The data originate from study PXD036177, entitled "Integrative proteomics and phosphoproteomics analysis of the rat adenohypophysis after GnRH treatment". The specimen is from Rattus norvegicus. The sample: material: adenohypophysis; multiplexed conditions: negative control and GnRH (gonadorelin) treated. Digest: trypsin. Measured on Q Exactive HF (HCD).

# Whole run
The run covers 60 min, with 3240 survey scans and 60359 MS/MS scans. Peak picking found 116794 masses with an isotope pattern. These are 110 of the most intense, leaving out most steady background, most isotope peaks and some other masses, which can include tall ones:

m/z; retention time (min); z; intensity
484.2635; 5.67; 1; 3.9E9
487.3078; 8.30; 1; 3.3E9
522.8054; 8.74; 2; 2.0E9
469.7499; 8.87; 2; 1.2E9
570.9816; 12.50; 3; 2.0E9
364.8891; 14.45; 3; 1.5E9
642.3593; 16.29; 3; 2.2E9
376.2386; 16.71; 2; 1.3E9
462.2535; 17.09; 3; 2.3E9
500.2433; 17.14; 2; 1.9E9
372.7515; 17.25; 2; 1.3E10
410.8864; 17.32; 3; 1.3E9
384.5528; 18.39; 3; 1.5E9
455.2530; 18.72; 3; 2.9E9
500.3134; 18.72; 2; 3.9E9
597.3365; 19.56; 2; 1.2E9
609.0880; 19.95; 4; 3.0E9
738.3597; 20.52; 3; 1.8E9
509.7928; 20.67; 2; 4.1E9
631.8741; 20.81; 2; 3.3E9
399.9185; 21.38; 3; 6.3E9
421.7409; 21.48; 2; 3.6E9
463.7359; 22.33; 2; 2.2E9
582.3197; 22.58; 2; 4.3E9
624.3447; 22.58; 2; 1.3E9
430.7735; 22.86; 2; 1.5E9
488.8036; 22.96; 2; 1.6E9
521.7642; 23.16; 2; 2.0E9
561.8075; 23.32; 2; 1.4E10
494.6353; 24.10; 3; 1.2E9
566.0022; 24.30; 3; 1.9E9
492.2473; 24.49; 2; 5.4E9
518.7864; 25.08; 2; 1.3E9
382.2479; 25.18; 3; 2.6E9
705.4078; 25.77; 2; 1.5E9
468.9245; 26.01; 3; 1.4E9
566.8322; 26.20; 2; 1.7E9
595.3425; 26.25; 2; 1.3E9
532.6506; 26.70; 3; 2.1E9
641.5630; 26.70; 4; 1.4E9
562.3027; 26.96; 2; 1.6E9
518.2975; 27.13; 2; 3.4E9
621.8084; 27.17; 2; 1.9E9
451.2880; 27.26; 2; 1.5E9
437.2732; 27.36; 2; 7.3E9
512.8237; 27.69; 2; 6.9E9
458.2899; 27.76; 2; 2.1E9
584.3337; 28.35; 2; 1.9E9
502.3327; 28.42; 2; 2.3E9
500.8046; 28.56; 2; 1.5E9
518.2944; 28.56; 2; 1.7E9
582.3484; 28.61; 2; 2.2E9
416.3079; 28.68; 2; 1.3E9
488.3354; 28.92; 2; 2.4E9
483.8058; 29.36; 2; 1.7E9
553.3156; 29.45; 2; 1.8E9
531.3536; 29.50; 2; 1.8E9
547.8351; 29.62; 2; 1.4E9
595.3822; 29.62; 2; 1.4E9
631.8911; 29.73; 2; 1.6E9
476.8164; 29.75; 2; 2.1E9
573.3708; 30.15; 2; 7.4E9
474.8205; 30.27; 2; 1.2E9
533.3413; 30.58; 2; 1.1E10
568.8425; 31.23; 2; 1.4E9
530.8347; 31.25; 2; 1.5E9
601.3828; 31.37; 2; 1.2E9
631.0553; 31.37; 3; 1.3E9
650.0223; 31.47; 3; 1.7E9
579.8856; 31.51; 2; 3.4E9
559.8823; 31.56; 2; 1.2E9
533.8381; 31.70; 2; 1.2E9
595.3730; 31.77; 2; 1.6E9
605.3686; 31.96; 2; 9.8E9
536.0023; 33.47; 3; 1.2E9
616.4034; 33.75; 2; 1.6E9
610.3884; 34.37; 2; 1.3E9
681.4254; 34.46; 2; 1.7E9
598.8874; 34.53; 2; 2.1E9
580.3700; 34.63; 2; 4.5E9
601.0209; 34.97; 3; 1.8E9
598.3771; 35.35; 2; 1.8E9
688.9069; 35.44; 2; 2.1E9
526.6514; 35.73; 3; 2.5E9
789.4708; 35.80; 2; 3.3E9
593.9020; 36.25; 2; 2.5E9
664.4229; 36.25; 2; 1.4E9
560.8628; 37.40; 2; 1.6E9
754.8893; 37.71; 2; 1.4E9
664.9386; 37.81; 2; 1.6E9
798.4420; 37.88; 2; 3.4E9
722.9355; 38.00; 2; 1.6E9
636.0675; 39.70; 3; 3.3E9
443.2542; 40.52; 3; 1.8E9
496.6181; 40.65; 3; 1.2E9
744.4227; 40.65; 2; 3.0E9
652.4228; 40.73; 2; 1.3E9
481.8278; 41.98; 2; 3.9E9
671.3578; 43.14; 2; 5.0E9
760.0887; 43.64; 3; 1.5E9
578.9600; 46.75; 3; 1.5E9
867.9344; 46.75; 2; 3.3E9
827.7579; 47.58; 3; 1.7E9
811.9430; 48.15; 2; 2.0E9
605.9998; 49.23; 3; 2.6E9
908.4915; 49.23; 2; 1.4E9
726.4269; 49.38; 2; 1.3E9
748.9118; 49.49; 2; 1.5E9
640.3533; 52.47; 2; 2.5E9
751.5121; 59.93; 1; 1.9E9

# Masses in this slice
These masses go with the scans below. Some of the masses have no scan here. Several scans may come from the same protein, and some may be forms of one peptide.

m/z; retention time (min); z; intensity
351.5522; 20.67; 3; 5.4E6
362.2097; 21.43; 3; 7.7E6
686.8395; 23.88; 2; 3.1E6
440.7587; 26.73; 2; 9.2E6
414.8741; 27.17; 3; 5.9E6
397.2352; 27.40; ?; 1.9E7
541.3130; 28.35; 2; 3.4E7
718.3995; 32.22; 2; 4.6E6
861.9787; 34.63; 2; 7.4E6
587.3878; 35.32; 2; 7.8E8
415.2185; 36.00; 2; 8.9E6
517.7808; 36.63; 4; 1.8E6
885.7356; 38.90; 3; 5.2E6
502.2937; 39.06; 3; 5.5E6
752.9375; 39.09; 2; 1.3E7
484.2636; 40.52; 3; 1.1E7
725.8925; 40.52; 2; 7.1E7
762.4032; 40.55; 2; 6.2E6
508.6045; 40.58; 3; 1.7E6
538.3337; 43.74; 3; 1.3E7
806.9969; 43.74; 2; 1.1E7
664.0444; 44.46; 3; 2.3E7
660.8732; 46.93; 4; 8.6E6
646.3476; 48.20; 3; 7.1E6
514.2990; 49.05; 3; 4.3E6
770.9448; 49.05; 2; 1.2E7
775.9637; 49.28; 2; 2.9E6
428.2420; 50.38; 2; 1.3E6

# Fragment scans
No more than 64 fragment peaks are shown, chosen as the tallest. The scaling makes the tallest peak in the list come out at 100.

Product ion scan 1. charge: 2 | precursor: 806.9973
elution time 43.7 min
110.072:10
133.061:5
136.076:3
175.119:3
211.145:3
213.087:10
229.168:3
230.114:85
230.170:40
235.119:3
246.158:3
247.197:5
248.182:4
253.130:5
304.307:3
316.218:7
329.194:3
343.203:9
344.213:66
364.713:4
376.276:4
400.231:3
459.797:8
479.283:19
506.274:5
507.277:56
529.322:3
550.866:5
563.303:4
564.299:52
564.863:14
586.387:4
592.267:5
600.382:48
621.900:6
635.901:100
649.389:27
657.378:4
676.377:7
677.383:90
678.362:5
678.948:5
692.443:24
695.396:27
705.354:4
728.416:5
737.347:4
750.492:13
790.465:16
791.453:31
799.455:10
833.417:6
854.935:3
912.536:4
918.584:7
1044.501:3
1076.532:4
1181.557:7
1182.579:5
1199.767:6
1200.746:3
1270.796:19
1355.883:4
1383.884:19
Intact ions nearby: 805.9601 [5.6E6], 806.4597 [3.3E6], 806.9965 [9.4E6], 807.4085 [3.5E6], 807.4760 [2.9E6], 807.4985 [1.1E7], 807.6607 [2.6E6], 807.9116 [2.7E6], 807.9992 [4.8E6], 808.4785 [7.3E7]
Annotated peaks: y1 at 133.061, y2 at 230.114, b2 at 750.492, b4 at 918.584, b6(2+) at 564.863, b7 at 1199.767, b7(2+) at 600.382, b8 at 1270.796, b8(2+) at 635.901, b9 at 1383.884, b9(2+) at 692.443, y2-NH3 at 213.087, a9 at 1355.883, internal-PL at 211.145, imm(Y) at 136.076, intact tag at 230.170
Leading candidate: [TMT6plex]-YK[TMT6plex]PAPLAALPN (0.99)
Source protein: NADH dehydrogenase [ubiquinone] 1 beta subcomplex subunit 4 (Ndufb4, A0A8I5ZPY8)

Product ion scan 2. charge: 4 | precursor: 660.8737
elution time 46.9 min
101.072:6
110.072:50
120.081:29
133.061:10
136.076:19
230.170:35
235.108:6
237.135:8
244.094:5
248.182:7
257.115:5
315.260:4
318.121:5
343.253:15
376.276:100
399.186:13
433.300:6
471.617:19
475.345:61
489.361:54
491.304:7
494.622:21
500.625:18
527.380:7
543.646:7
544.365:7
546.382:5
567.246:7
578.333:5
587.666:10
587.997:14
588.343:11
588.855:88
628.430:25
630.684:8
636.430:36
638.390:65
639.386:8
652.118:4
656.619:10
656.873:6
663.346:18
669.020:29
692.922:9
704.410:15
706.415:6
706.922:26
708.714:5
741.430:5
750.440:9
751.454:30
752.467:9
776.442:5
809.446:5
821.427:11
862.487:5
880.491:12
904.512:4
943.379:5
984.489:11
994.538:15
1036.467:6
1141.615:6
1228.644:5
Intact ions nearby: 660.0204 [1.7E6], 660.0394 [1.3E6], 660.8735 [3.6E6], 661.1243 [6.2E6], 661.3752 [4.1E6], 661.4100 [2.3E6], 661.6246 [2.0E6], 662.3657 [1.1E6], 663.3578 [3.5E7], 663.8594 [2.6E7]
Annotated peaks: y1 at 376.276, y2 at 489.361, y3 at 636.430, y4 at 751.454, y5 at 880.491, y6 at 994.538, y7 at 1141.615, y8 at 1228.644, b1 at 343.253, b4 at 704.410, b6(2+) at 588.855, b7(2+) at 638.390, b8(2+) at 706.922, b8(3+) at 471.617, b9(2+) at 750.440, b9(3+) at 500.625, b11(3+) at 587.666, b12(3+) at 630.684, b13(3+) at 669.020, y5-H2O at 862.487, b9-H2O(2+) at 741.430, a1 at 315.260, precursor-NH3(4+) at 656.619, internal-SF at 235.108, internal-VH at 237.135, internal-NE at 244.094, imm(H) at 110.072, imm(F) at 120.081, intact tag at 230.170, b11(3+) M+1 at 587.997, precursor-NH3(4+) M+1 at 656.873
Leading candidate: [TMT6plex]-IFVDK[TMT6plex]DVHSFNEDFLK[TMT6plex] (0.99)
Source protein: RCG36843 (Naa16, A6HTY9)

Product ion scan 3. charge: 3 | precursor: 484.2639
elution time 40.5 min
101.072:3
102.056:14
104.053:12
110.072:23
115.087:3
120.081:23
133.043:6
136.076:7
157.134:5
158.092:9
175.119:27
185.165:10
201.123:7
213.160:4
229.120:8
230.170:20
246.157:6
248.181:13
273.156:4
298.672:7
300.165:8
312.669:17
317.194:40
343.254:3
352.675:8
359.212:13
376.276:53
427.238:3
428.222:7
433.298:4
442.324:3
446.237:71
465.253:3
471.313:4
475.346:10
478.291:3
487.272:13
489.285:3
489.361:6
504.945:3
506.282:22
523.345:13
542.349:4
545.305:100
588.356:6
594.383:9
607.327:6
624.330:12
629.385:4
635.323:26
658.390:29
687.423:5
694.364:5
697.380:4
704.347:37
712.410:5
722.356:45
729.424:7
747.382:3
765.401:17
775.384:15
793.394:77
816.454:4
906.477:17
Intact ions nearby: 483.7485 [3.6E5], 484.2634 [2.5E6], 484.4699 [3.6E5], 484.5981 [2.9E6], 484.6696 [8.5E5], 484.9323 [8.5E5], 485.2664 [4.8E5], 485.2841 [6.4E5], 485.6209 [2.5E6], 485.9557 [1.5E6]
Annotated peaks: y1 at 175.119, y2 at 246.157, y3 at 317.194, y4 at 446.237, y5 at 545.305, y5(2+) at 273.156, y6 at 658.390, y7 at 729.424, y8 at 816.454, b1 at 359.212, b2 at 506.282, b3 at 635.323, b4 at 722.356, b5 at 793.394, b6 at 906.477, y1-NH3 at 158.092, y3-NH3 at 300.165, y4-H2O at 428.222, b4-H2O at 704.347, b5-H2O at 775.384, a2 at 478.291, a3 at 607.327, a4 at 694.364, a5 at 765.401, internal-IV-CO at 185.165, internal-VE-CO at 201.123, internal-IV at 213.160, internal-VE at 229.120, imm(E) at 102.056, imm(F) at 120.081, intact tag at 230.170
Leading candidate: [TMT6plex]-EFESAIVEAAR (0.99)
Source protein: Spliceosome associated factor 3, U4/U6 recycling protein (Sart3, D3ZAS8)

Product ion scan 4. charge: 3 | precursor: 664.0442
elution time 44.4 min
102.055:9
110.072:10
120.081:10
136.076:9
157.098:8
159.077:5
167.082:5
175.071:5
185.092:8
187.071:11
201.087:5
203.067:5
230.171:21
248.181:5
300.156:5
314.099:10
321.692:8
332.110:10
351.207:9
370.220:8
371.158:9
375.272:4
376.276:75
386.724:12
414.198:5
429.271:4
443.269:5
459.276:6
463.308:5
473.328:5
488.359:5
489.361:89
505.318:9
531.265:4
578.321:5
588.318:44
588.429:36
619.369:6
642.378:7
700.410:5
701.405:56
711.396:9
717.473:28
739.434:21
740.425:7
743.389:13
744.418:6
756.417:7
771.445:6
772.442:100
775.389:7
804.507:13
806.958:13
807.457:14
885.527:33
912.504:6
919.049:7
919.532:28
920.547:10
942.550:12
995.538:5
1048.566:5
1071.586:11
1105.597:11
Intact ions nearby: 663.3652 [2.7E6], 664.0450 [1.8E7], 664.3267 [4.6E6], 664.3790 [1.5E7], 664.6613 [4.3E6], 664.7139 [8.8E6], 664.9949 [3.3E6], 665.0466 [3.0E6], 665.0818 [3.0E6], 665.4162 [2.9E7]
Annotated peaks: no ion series assigned
Leading candidate: no peptide assigned

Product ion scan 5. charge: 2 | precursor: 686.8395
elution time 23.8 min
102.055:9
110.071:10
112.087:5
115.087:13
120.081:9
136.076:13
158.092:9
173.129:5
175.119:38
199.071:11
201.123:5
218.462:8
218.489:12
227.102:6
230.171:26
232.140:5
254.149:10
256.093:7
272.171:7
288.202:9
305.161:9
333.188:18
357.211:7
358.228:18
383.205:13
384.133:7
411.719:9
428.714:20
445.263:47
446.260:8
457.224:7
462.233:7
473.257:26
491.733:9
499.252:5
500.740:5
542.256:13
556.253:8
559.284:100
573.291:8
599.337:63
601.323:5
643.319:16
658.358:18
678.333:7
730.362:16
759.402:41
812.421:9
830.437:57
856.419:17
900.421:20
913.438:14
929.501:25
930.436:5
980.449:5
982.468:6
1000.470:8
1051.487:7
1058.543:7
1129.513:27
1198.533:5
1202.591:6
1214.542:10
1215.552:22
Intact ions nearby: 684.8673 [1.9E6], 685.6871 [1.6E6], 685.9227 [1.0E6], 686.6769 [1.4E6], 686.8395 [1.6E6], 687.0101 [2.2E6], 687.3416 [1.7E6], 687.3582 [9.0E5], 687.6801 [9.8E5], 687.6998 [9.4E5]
Annotated peaks: y1 at 175.119, y5 at 643.319, y7 at 900.421, b2 at 358.228, b3 at 473.257, b4 at 601.323, b5 at 730.362, b7 at 980.449, b8 at 1051.487, y1-NH3 at 158.092, y2-NH3 at 305.161, a3 at 445.263, precursor-NH3(2+) at 678.333, imm(E) at 102.055, imm(R-NH3) at 112.087, imm(F) at 120.081, imm(Y) at 136.076, intact tag at 230.171
Leading candidate: [TMT6plex]-GADQEYSAFR (0.99)
Source protein: Glutamate receptor 2 (Gria2, P19491)
Probably mixed in: [TMT6plex]-QSPGPC[Carbamidomethyl]GSEVATVPETGR, charge 3, m/z 686.68; its peaks: y2 at 232.140, y3 at 333.188, y4 at 462.233, y5 at 559.284, b4 at 599.337, y7 at 759.402, y8 at 830.437, b6 at 856.419, b7 at 913.438, y9 at 929.501, b8 at 1000.470, y10 at 1058.543, b9 at 1129.513

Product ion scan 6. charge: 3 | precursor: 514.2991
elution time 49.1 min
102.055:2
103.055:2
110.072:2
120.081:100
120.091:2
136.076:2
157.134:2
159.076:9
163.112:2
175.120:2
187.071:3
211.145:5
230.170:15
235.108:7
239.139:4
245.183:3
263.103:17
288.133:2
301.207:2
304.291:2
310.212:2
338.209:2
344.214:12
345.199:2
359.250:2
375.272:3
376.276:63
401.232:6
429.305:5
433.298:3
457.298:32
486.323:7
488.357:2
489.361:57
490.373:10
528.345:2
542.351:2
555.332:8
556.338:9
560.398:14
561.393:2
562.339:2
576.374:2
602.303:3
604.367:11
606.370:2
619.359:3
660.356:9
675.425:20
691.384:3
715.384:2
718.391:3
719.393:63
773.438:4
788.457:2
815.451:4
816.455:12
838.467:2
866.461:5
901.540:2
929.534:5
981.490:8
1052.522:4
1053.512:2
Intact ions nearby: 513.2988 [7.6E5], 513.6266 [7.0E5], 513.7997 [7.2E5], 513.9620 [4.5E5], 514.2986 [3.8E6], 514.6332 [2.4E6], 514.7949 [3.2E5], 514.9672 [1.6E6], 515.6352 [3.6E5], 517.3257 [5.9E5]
Annotated peaks: y1 at 376.276, y2 at 489.361, y2(2+) at 245.183, b1 at 344.214, b2 at 457.298, b3 at 604.367, b7 at 1052.522, y1-NH3 at 359.250, a2 at 429.305, a3 at 576.374, imm(F) at 120.081, intact tag at 230.170
Leading candidate: [TMT6plex]-NIFVM[Oxidation]SDIK[TMT6plex] (0.95)
Source protein: Cilia and flagella associated protein 54 (Cfap54, A0A8I5ZKH9)

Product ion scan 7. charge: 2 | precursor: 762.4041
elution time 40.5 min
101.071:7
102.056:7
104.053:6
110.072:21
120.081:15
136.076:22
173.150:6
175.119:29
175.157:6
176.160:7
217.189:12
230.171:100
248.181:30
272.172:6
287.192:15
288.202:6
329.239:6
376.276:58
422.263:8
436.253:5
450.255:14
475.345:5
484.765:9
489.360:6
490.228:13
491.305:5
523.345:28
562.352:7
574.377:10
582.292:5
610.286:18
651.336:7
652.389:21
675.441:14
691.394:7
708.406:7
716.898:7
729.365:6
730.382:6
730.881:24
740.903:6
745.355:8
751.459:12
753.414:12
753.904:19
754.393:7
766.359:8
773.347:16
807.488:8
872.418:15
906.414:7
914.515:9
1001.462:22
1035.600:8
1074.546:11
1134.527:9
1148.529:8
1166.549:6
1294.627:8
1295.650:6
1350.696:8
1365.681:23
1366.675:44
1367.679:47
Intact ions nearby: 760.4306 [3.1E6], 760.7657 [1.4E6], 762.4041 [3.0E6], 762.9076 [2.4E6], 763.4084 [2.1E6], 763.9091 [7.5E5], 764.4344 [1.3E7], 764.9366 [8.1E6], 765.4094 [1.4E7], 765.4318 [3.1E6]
Annotated peaks: y1 at 376.276, y2 at 523.345, y3 at 652.389, y4 at 751.459, y5 at 914.515, y6 at 1074.546, b1 at 287.192, b2 at 450.255, b3 at 610.286, b4 at 773.347, b5 at 872.418, b6 at 1001.462, b7 at 1148.529, a2 at 422.263, a3 at 582.292, a4 at 745.355, imm(E) at 102.056, imm(F) at 120.081, imm(Y) at 136.076, intact tag at 230.171
Leading candidate: [TMT6plex]-GYC[Carbamidomethyl]YVEFK[TMT6plex] (0.99)
Source protein: Spliceosome associated factor 3, U4/U6 recycling protein (Sart3, D3ZAS8)

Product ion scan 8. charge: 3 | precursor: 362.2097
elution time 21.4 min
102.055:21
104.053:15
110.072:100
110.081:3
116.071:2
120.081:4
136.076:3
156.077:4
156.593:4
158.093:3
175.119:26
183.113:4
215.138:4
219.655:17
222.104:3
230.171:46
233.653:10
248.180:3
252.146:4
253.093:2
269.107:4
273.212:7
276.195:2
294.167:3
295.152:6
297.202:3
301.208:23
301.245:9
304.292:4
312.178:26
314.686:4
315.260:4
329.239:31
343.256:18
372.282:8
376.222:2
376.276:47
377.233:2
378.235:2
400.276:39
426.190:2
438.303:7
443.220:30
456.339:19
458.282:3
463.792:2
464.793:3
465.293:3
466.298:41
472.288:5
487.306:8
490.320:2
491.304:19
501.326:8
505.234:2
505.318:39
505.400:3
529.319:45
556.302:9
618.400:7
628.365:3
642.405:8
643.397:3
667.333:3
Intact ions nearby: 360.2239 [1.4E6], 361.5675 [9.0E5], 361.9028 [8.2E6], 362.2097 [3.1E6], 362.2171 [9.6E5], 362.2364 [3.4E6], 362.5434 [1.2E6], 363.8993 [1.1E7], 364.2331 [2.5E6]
Annotated peaks: y1 at 175.119, y2 at 312.178, y2(2+) at 156.593, y3 at 443.220, y4 at 556.302, b1 at 301.208, b2 at 400.276, b3 at 529.319, b4 at 642.405, y1-NH3 at 158.093, y2-H2O at 294.167, y2-NH3 at 295.152, y3-NH3 at 426.190, y5-H2O at 667.333, a1 at 273.212, a2 at 372.282, a3 at 501.326, internal-MH at 269.107, imm(E) at 102.055, imm(M) at 104.053, imm(H) at 110.072, intact tag at 230.171
Leading candidate: [TMT6plex]-AVELMHR (0.99)
Source protein: tRNA (guanine(26)-N(2))-dimethyltransferase (Trmt1, A0A140UHW6)

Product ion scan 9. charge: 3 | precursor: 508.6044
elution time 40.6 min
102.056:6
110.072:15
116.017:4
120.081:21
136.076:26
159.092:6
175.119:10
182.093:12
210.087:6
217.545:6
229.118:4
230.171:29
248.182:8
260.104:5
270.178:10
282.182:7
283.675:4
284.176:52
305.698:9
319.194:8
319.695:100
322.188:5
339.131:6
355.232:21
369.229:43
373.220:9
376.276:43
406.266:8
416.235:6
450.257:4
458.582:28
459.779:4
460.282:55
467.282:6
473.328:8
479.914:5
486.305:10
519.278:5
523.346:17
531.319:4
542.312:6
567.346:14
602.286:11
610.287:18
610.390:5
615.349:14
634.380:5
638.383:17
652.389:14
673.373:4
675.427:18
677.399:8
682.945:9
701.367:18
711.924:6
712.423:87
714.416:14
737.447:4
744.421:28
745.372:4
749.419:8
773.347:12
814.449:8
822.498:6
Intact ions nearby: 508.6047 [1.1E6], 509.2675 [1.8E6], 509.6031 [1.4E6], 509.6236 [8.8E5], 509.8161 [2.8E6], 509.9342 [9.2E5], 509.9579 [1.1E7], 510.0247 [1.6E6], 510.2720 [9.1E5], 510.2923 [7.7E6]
The same neutral mass as scan 7, in a different charge state and at about the same time. Shared peaks include scan 7's b2, b3, b4, y1, y2 and y3.
Annotated peaks: y1 at 376.276, y2 at 523.346, y3 at 652.389, b2 at 450.257, b3 at 610.287, b4 at 773.347, y3-H2O at 634.380, imm(E) at 102.056, imm(F) at 120.081, imm(Y) at 136.076, intact tag at 230.171
Leading candidate: [TMT6plex]-GYC[Carbamidomethyl]YVEFK[TMT6plex] (0.99)
Source protein: Spliceosome associated factor 3, U4/U6 recycling protein (Sart3, D3ZAS8)

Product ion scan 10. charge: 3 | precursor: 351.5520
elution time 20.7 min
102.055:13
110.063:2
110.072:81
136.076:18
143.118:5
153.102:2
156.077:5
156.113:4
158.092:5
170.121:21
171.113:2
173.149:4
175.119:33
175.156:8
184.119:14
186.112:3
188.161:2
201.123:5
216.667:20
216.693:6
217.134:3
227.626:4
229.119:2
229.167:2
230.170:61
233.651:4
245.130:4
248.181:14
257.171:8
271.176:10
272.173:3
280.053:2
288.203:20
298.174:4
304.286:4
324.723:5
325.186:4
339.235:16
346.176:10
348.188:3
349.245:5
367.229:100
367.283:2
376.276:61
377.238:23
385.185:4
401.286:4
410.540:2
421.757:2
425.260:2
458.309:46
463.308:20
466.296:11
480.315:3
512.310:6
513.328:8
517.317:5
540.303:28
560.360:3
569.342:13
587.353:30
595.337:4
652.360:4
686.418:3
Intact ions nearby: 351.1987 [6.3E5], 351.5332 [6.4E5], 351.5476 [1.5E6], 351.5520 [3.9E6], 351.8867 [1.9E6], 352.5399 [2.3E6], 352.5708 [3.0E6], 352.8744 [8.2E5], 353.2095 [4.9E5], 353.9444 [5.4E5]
Annotated peaks: y1 at 175.119, y2 at 288.203, y3 at 401.286, y4 at 458.309, y5 at 587.353, y6 at 686.418, b1 at 367.229, b1(2+) at 184.119, b2 at 466.296, b2(2+) at 233.651, b3 at 595.337, b3(2+) at 298.174, b4 at 652.360, y1-NH3 at 158.092, y2-NH3 at 271.176, a1 at 339.235, internal-GI-CO at 143.118, internal-GI at 171.113, internal-VQ[Deamidated]-CO at 201.123, internal-VQ[Deamidated] at 229.119, imm(H) at 110.072, intact tag at 230.170
Leading candidate: [TMT6plex]-HVQ[Deamidated]GILR (0.99)
Source protein: Small nuclear ribonucleoprotein G (Snrpg, B5DEP7)

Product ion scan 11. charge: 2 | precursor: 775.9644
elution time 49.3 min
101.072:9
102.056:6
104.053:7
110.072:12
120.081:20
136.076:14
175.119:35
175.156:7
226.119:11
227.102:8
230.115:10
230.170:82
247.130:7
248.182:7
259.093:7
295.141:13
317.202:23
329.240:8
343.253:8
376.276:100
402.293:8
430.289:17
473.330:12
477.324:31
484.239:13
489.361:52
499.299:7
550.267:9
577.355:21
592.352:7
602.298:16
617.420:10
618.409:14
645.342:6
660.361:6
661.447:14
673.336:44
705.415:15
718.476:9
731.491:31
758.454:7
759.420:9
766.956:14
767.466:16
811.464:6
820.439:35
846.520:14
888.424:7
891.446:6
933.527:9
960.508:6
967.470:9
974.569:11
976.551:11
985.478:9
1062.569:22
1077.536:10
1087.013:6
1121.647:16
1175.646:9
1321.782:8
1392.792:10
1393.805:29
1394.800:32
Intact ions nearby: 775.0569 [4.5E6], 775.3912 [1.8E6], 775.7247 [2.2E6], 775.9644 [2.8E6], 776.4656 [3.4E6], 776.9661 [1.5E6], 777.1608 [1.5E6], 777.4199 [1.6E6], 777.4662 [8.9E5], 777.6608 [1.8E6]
Annotated peaks: y1 at 376.276, y2 at 489.361, y3 at 618.409, y4 at 731.491, y5 at 846.520, y6 at 974.569, y7 at 1121.647, b1 at 317.202, b2 at 430.289, b3 at 577.355, b4 at 705.415, b5 at 820.439, b6 at 933.527, b7 at 1062.569, b8 at 1175.646, a2 at 402.293, precursor-H2O(2+) at 766.956, imm(Q) at 101.072, imm(E) at 102.056, imm(F) at 120.081, intact tag at 230.170
Leading candidate: [TMT6plex]-SLFQDLELK[TMT6plex] (0.99)
Source protein: Glutamate receptor 2 (Gria2, P19491)

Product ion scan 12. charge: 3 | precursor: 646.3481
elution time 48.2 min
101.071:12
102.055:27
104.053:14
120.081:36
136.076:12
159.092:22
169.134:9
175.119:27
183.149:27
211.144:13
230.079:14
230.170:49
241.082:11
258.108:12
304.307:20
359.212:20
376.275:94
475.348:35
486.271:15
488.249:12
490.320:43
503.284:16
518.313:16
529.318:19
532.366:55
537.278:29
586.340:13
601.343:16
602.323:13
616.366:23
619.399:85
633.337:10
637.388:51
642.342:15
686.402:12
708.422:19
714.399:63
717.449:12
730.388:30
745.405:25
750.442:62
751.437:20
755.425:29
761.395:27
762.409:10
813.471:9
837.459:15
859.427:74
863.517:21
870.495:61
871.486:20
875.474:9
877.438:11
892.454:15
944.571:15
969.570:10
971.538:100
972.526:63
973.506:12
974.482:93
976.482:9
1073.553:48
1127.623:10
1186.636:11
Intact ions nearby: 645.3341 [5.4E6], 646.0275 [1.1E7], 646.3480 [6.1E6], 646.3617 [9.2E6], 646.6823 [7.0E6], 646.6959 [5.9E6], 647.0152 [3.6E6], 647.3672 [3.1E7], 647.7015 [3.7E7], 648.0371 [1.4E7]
Annotated peaks: y1 at 376.275, y2 at 490.320, y3 at 637.388, y4 at 708.422, y5 at 837.459, b1 at 359.212, b2 at 488.249, b3 at 601.343, b4 at 730.388, b5 at 859.427, b6 at 972.526, imm(Q) at 101.071, imm(E) at 102.055, imm(F) at 120.081, intact tag at 230.170
Leading candidate: [TMT6plex]-EELEELQEAFNK[TMT6plex] (0.99)
Source protein: Plastin 1 (Pls1, A0A0G2QC04)
Probably mixed in: [TMT6plex]-IC[Carbamidomethyl]LEDNVLMSGVK[TMT6plex], charge 3, m/z 646.03; its peaks: y2 at 475.348, b2 at 503.284, y3 at 532.366, b3 at 616.366, y4 at 619.399, y5 at 750.442, b6 at 974.482, b7 at 1073.553, b8 at 1186.636

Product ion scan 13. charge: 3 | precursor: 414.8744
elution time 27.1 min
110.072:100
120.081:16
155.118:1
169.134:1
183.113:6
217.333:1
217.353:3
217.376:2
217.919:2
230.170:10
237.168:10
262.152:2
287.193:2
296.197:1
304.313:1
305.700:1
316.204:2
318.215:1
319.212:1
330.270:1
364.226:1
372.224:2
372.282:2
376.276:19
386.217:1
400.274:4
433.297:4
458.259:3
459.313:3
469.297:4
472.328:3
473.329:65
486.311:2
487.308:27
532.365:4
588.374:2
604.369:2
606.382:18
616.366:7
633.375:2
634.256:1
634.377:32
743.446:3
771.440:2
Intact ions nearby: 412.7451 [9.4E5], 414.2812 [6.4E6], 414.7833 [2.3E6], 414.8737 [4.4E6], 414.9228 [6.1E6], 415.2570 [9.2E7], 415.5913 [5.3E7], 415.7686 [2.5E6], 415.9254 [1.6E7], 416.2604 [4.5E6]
Annotated peaks: no ion series assigned
Leading candidate: unknown

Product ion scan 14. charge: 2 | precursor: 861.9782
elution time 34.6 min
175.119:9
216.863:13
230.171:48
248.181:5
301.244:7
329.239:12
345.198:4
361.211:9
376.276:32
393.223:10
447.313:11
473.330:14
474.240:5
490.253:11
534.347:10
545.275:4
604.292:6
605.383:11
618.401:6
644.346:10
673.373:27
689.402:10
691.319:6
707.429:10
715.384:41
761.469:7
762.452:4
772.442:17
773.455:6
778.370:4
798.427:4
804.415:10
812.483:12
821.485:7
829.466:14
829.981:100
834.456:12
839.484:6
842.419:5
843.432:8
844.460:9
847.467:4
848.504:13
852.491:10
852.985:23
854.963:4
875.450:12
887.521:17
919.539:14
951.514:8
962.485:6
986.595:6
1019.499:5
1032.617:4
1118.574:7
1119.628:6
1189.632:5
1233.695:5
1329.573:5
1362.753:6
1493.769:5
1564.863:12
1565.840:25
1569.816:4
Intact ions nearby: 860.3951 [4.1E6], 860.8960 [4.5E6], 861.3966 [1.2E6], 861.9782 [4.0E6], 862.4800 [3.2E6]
Annotated peaks: y1 at 376.276, y2 at 447.313, y3 at 534.347, y4 at 605.383, y6 at 761.469, y7 at 848.504, y8 at 919.539, y9 at 1032.617, y11 at 1233.695, y12 at 1362.753, b1 at 361.211, b2 at 490.253, b3 at 604.292, b4 at 691.319, b5 at 804.415, b6 at 875.450, b7 at 962.485, b8 at 1019.499, b9 at 1118.574, b10 at 1189.632, y12-NH3(2+) at 673.373, precursor-H2O(2+) at 852.985, intact tag at 230.171
Leading candidate: [TMT6plex]-MENSLASGVASAK[TMT6plex] (0.99)
Source protein: Spliceosome associated factor 3, U4/U6 recycling protein (Sart3, D3ZAS8)

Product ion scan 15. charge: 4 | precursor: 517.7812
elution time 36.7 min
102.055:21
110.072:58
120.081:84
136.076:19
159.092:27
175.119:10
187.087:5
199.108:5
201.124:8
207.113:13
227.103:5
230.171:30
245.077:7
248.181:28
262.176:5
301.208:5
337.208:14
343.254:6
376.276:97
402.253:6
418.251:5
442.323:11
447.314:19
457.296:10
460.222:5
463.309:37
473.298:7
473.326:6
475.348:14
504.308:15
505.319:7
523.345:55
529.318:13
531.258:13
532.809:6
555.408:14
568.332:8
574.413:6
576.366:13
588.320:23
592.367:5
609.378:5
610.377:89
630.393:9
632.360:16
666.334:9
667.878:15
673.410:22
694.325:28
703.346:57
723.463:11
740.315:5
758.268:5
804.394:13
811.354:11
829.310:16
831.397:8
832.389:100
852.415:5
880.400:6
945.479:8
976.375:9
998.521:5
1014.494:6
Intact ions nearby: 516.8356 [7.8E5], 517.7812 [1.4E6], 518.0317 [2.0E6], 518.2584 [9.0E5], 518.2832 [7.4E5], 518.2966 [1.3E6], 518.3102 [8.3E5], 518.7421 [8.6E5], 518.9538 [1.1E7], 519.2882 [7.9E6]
Annotated peaks: y1 at 175.119, y5 at 740.315, y6 at 811.354, b1 at 343.254, b2 at 442.323, b3 at 555.408, b7(2+) at 504.308, imm(H) at 110.072, imm(Y) at 136.076, intact tag at 230.171
Leading candidate: [TMT6plex]-IVLHSLDLHANC[Carbamidomethyl]YQR (0.90)
Source protein: tRNA (guanine(26)-N(2))-dimethyltransferase (Trmt1, A0A140UHW6)

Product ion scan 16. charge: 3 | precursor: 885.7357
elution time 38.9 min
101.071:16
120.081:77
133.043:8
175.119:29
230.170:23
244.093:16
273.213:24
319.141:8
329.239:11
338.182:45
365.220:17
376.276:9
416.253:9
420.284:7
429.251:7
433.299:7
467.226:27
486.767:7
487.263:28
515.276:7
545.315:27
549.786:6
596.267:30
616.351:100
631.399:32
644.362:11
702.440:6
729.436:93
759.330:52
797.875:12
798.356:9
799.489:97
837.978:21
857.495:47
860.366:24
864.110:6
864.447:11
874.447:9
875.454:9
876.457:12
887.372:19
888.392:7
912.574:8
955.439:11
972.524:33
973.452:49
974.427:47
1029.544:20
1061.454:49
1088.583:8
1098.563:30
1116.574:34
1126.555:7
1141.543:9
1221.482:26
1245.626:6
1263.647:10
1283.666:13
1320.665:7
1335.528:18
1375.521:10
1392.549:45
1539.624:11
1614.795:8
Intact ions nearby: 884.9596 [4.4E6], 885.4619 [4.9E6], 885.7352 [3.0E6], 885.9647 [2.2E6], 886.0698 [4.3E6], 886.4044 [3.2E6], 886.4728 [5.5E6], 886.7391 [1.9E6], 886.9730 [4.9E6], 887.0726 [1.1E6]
Annotated peaks: y1 at 175.119, y2 at 338.182, y3 at 467.226, y4 at 596.267, y5 at 759.330, y7 at 974.427, y8 at 1061.454, y9 at 1221.482, y10 at 1335.528, y11 at 1392.549, y12 at 1539.624, b1 at 329.239, b3 at 545.315, b4 at 616.351, b5 at 729.436, b6 at 857.495, b7 at 972.524, b8 at 1029.544, b9 at 1116.574, b10 at 1263.647, b11 at 1320.665, y11-NH3 at 1375.521, b9-H2O at 1098.563, b10-H2O at 1245.626, a9 at 1088.583, internal-QD at 244.093, internal-FGN at 319.141, imm(Q) at 101.071, imm(F) at 120.081, imm(C(cam)) at 133.043, intact tag at 230.170
Leading candidate: [TMT6plex]-VSEALQDGSFGNC[Carbamidomethyl]SSQYEEYR (0.99)
Source protein: RCG36843 (Naa16, A6HTY9)

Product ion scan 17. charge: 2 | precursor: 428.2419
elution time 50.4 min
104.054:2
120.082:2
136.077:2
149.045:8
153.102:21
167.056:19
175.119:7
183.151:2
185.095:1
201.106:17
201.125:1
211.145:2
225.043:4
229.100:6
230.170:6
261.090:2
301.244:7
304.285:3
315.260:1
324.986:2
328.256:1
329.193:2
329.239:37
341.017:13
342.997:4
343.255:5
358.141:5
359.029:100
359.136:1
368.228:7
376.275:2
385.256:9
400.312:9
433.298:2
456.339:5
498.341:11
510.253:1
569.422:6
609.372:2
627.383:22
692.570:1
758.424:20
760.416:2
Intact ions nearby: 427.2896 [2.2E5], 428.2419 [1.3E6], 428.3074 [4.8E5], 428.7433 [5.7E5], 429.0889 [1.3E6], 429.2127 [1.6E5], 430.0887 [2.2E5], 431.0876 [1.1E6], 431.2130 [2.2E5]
Annotated peaks: y1 at 175.119, y3 at 385.256, y4 at 498.341, b3 at 358.141, y3-NH3 at 368.228, imm(M) at 104.054
Leading candidate: [Acetyl]-MPSLPLR (0.30); alternatively anything else (0.70)
Source protein: RCG48946 (rCG_48946, A6IGV8), if the peptide is right

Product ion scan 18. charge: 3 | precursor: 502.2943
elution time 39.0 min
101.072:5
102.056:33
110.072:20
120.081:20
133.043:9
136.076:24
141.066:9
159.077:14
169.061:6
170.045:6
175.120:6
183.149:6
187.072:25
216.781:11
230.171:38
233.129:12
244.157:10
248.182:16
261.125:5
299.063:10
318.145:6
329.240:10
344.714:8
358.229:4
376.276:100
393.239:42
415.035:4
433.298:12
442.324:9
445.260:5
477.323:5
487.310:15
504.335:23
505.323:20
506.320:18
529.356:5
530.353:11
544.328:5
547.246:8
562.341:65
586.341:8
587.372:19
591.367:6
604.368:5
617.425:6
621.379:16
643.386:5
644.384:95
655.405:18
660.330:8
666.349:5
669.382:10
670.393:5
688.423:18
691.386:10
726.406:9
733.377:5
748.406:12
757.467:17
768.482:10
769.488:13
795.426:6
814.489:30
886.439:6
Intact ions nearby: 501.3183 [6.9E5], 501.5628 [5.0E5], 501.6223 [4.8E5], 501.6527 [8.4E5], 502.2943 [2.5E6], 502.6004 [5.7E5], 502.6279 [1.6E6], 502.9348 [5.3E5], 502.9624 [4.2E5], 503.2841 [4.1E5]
Annotated peaks: y1 at 376.276, y2 at 505.323, y3 at 562.341, y4 at 691.386, y5 at 748.406, b1 at 329.240, b2 at 442.324, b3 at 529.356, b4 at 644.384, b5 at 757.467, b6 at 814.489, y2-H2O at 487.310, y2-H2O(2+) at 244.157, y3-H2O at 544.328, internal-GE-CO at 159.077, internal-GE-H2O at 169.061, internal-GE at 187.072, imm(E) at 102.056, intact tag at 230.171
Leading candidate: [TMT6plex]-VLSDLGEGEK[TMT6plex] (0.99)
Source protein: Plastin 1 (Pls1, A0A0G2QC04)
Probably mixed in: [TMT6plex]-QLDM[Oxidation]ILDEQR, charge 3, m/z 502.60; its peaks: y1 at 175.120, y4 at 547.246, b3 at 586.341, y5 at 660.330, b4 at 733.377

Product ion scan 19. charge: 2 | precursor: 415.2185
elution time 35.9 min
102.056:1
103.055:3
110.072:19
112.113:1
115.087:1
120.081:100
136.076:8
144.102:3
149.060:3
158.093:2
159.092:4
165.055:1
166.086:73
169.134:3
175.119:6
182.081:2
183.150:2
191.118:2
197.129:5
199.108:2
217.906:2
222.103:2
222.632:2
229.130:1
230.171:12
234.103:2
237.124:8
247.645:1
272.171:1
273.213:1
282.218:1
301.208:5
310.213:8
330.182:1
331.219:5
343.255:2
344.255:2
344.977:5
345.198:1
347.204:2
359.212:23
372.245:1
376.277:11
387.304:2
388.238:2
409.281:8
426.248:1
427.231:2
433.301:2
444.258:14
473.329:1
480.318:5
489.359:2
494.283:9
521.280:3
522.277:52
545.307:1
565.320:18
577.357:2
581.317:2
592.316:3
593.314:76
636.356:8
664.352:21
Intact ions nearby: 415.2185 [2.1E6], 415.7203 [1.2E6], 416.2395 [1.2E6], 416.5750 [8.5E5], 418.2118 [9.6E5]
Annotated peaks: no ion series assigned
Leading candidate: no confident match

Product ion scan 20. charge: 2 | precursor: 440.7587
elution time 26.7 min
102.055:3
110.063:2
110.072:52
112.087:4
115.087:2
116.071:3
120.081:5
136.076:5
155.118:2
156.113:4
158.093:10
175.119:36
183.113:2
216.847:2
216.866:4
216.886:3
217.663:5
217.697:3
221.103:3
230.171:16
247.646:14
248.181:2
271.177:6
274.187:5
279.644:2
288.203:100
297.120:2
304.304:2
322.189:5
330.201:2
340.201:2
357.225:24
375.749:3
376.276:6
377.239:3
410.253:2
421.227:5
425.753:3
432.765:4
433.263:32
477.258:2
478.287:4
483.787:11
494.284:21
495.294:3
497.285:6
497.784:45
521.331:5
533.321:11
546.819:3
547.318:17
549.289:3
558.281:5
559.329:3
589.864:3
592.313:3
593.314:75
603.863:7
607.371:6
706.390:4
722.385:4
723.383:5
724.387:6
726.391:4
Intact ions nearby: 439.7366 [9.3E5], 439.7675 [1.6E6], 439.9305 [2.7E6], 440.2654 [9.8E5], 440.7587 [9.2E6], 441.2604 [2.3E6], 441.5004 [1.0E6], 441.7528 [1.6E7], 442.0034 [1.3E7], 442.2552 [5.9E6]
Annotated peaks: no ion series assigned
Leading candidate: not identified

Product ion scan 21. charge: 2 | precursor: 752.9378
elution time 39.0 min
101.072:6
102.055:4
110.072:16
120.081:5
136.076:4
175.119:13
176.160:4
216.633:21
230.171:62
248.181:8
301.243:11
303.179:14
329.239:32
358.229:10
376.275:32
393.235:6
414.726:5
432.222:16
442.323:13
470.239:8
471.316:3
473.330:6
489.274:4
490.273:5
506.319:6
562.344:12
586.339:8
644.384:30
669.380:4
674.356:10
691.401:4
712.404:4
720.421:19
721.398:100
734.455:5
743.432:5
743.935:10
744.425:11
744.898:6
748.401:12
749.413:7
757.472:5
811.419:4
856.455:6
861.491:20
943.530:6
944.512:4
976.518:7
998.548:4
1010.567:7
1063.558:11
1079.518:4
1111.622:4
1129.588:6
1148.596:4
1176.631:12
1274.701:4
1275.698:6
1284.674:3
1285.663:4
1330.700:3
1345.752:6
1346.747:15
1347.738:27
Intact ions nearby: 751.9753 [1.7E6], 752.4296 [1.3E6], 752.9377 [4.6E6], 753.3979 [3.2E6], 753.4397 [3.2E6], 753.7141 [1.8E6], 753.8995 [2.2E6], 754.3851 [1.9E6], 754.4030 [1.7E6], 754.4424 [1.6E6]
The same neutral mass as scan 18, in a different charge state and at about the same time. Recurring here: scan 18's b1, b2, b4, b5, y1, y3 and y5.
Annotated peaks: y1 at 376.275, y3 at 562.344, y5 at 748.401, y6 at 861.491, y7 at 976.518, y8 at 1063.558, y9 at 1176.631, b1 at 329.239, b2 at 442.323, b4 at 644.384, b5 at 757.472, b7 at 943.530, b9 at 1129.588, y4-NH3 at 674.356, a1 at 301.243, precursor-H2O(2+) at 743.935, precursor-NH3(2+) at 744.425, imm(E) at 102.055, intact tag at 230.171
Leading candidate: [TMT6plex]-VLSDLGEGEK[TMT6plex] (0.99)
Source protein: Plastin 1 (Pls1, A0A0G2QC04)

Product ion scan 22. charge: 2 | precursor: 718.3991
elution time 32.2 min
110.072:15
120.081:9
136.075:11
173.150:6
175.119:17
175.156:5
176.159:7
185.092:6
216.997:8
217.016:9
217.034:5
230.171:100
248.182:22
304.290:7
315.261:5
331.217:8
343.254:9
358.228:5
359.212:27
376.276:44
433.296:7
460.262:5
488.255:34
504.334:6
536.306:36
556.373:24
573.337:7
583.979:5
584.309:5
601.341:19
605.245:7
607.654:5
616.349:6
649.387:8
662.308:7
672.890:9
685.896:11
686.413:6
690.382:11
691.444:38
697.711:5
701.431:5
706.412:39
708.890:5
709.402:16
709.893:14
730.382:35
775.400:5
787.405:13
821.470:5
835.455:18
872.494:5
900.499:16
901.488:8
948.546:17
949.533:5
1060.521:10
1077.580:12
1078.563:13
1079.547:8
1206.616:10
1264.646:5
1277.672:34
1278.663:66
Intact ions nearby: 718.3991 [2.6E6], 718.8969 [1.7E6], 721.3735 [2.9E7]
Annotated peaks: y1 at 376.276, y2 at 536.306, y3 at 649.387, y4 at 706.412, y5 at 835.455, y6 at 948.546, y7 at 1077.580, b1 at 359.212, b2 at 488.255, b3 at 601.341, b4 at 730.382, b5 at 787.405, b7 at 1060.521, a1 at 331.217, a2 at 460.262, intact tag at 230.171
Leading candidate: [TMT6plex]-EELEGIC[Carbamidomethyl]K[TMT6plex] (0.99)
Source protein: Spliceosome associated factor 3, U4/U6 recycling protein (Sart3, D3ZAS8)

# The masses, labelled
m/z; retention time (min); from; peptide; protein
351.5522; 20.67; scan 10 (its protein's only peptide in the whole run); [TMT6plex]-HVQ[Deamidated]GILR; Snrpg (rests on one peptide)
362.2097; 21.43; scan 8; [TMT6plex]-AVELMHR; Trmt1
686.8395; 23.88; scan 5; [TMT6plex]-GADQEYSAFR; Gria2
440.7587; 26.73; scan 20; unlabelled; -
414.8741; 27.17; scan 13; unlabelled; -
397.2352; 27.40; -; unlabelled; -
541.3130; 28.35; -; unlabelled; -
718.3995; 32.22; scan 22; [TMT6plex]-EELEGIC[Carbamidomethyl]K[TMT6plex]; Sart3
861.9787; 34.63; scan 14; [TMT6plex]-MENSLASGVASAK[TMT6plex]; Sart3
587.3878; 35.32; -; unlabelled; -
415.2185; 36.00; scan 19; unlabelled; -
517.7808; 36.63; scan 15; [TMT6plex]-IVLHSLDLHANC[Carbamidomethyl]YQR; Trmt1
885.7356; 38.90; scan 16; [TMT6plex]-VSEALQDGSFGNC[Carbamidomethyl]SSQYEEYR; Naa16
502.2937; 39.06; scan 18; [TMT6plex]-VLSDLGEGEK[TMT6plex]; Pls1
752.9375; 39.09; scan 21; [TMT6plex]-VLSDLGEGEK[TMT6plex]; Pls1
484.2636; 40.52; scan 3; [TMT6plex]-EFESAIVEAAR; Sart3
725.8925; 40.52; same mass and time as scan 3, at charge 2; [TMT6plex]-EFESAIVEAAR; Sart3
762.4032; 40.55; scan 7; [TMT6plex]-GYC[Carbamidomethyl]YVEFK[TMT6plex]; Sart3
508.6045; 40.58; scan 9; [TMT6plex]-GYC[Carbamidomethyl]YVEFK[TMT6plex]; Sart3
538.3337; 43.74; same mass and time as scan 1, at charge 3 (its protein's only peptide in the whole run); [TMT6plex]-YK[TMT6plex]PAPLAALPN; Ndufb4 (rests on one peptide)
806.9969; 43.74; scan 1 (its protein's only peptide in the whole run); [TMT6plex]-YK[TMT6plex]PAPLAALPN; Ndufb4 (rests on one peptide)
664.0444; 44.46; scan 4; unlabelled; -
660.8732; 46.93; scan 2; [TMT6plex]-IFVDK[TMT6plex]DVHSFNEDFLK[TMT6plex]; Naa16
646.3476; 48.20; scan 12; [TMT6plex]-EELEELQEAFNK[TMT6plex]; Pls1
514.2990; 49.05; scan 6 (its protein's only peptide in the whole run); [TMT6plex]-NIFVM[Oxidation]SDIK[TMT6plex]; Cfap54 (rests on one peptide)
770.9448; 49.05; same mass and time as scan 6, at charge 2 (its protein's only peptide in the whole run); [TMT6plex]-NIFVM[Oxidation]SDIK[TMT6plex]; Cfap54 (rests on one peptide)
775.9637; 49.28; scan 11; [TMT6plex]-SLFQDLELK[TMT6plex]; Gria2
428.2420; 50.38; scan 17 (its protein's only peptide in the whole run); [Acetyl]-MPSLPLR (only a guess); RCG48946 (A6IGV8), if the peptide is right (rests on one peptide)

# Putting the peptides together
- Scans 2 and 16: 2 peptides of RCG36843 (Naa16, A6HTY9). These scans cover residues 740-755 and 804-824 of its 864 residues.
- Scans 3, 7, 9, 14 and 22: 4 peptides of Spliceosome associated factor 3, U4/U6 recycling protein (Sart3, D3ZAS8). These scans cover residues 232-242, 664-676, 763-770 and 831-838 of its 978 residues.
- Scans 5 and 11: 2 peptides of Glutamate receptor 2 (Gria2, P19491). These scans cover residues 36-45 and 194-202 of its 883 residues.
- Scans 8 and 15: 2 peptides of tRNA (guanine(26)-N(2))-dimethyltransferase (Trmt1, A0A140UHW6). These scans cover residues 188-194 and 293-307 of its 663 residues.
- Scans 12, 18 and 21: 2 peptides of Plastin 1 (Pls1, A0A0G2QC04). These scans cover residues 11-22 and 515-524 of its 637 residues.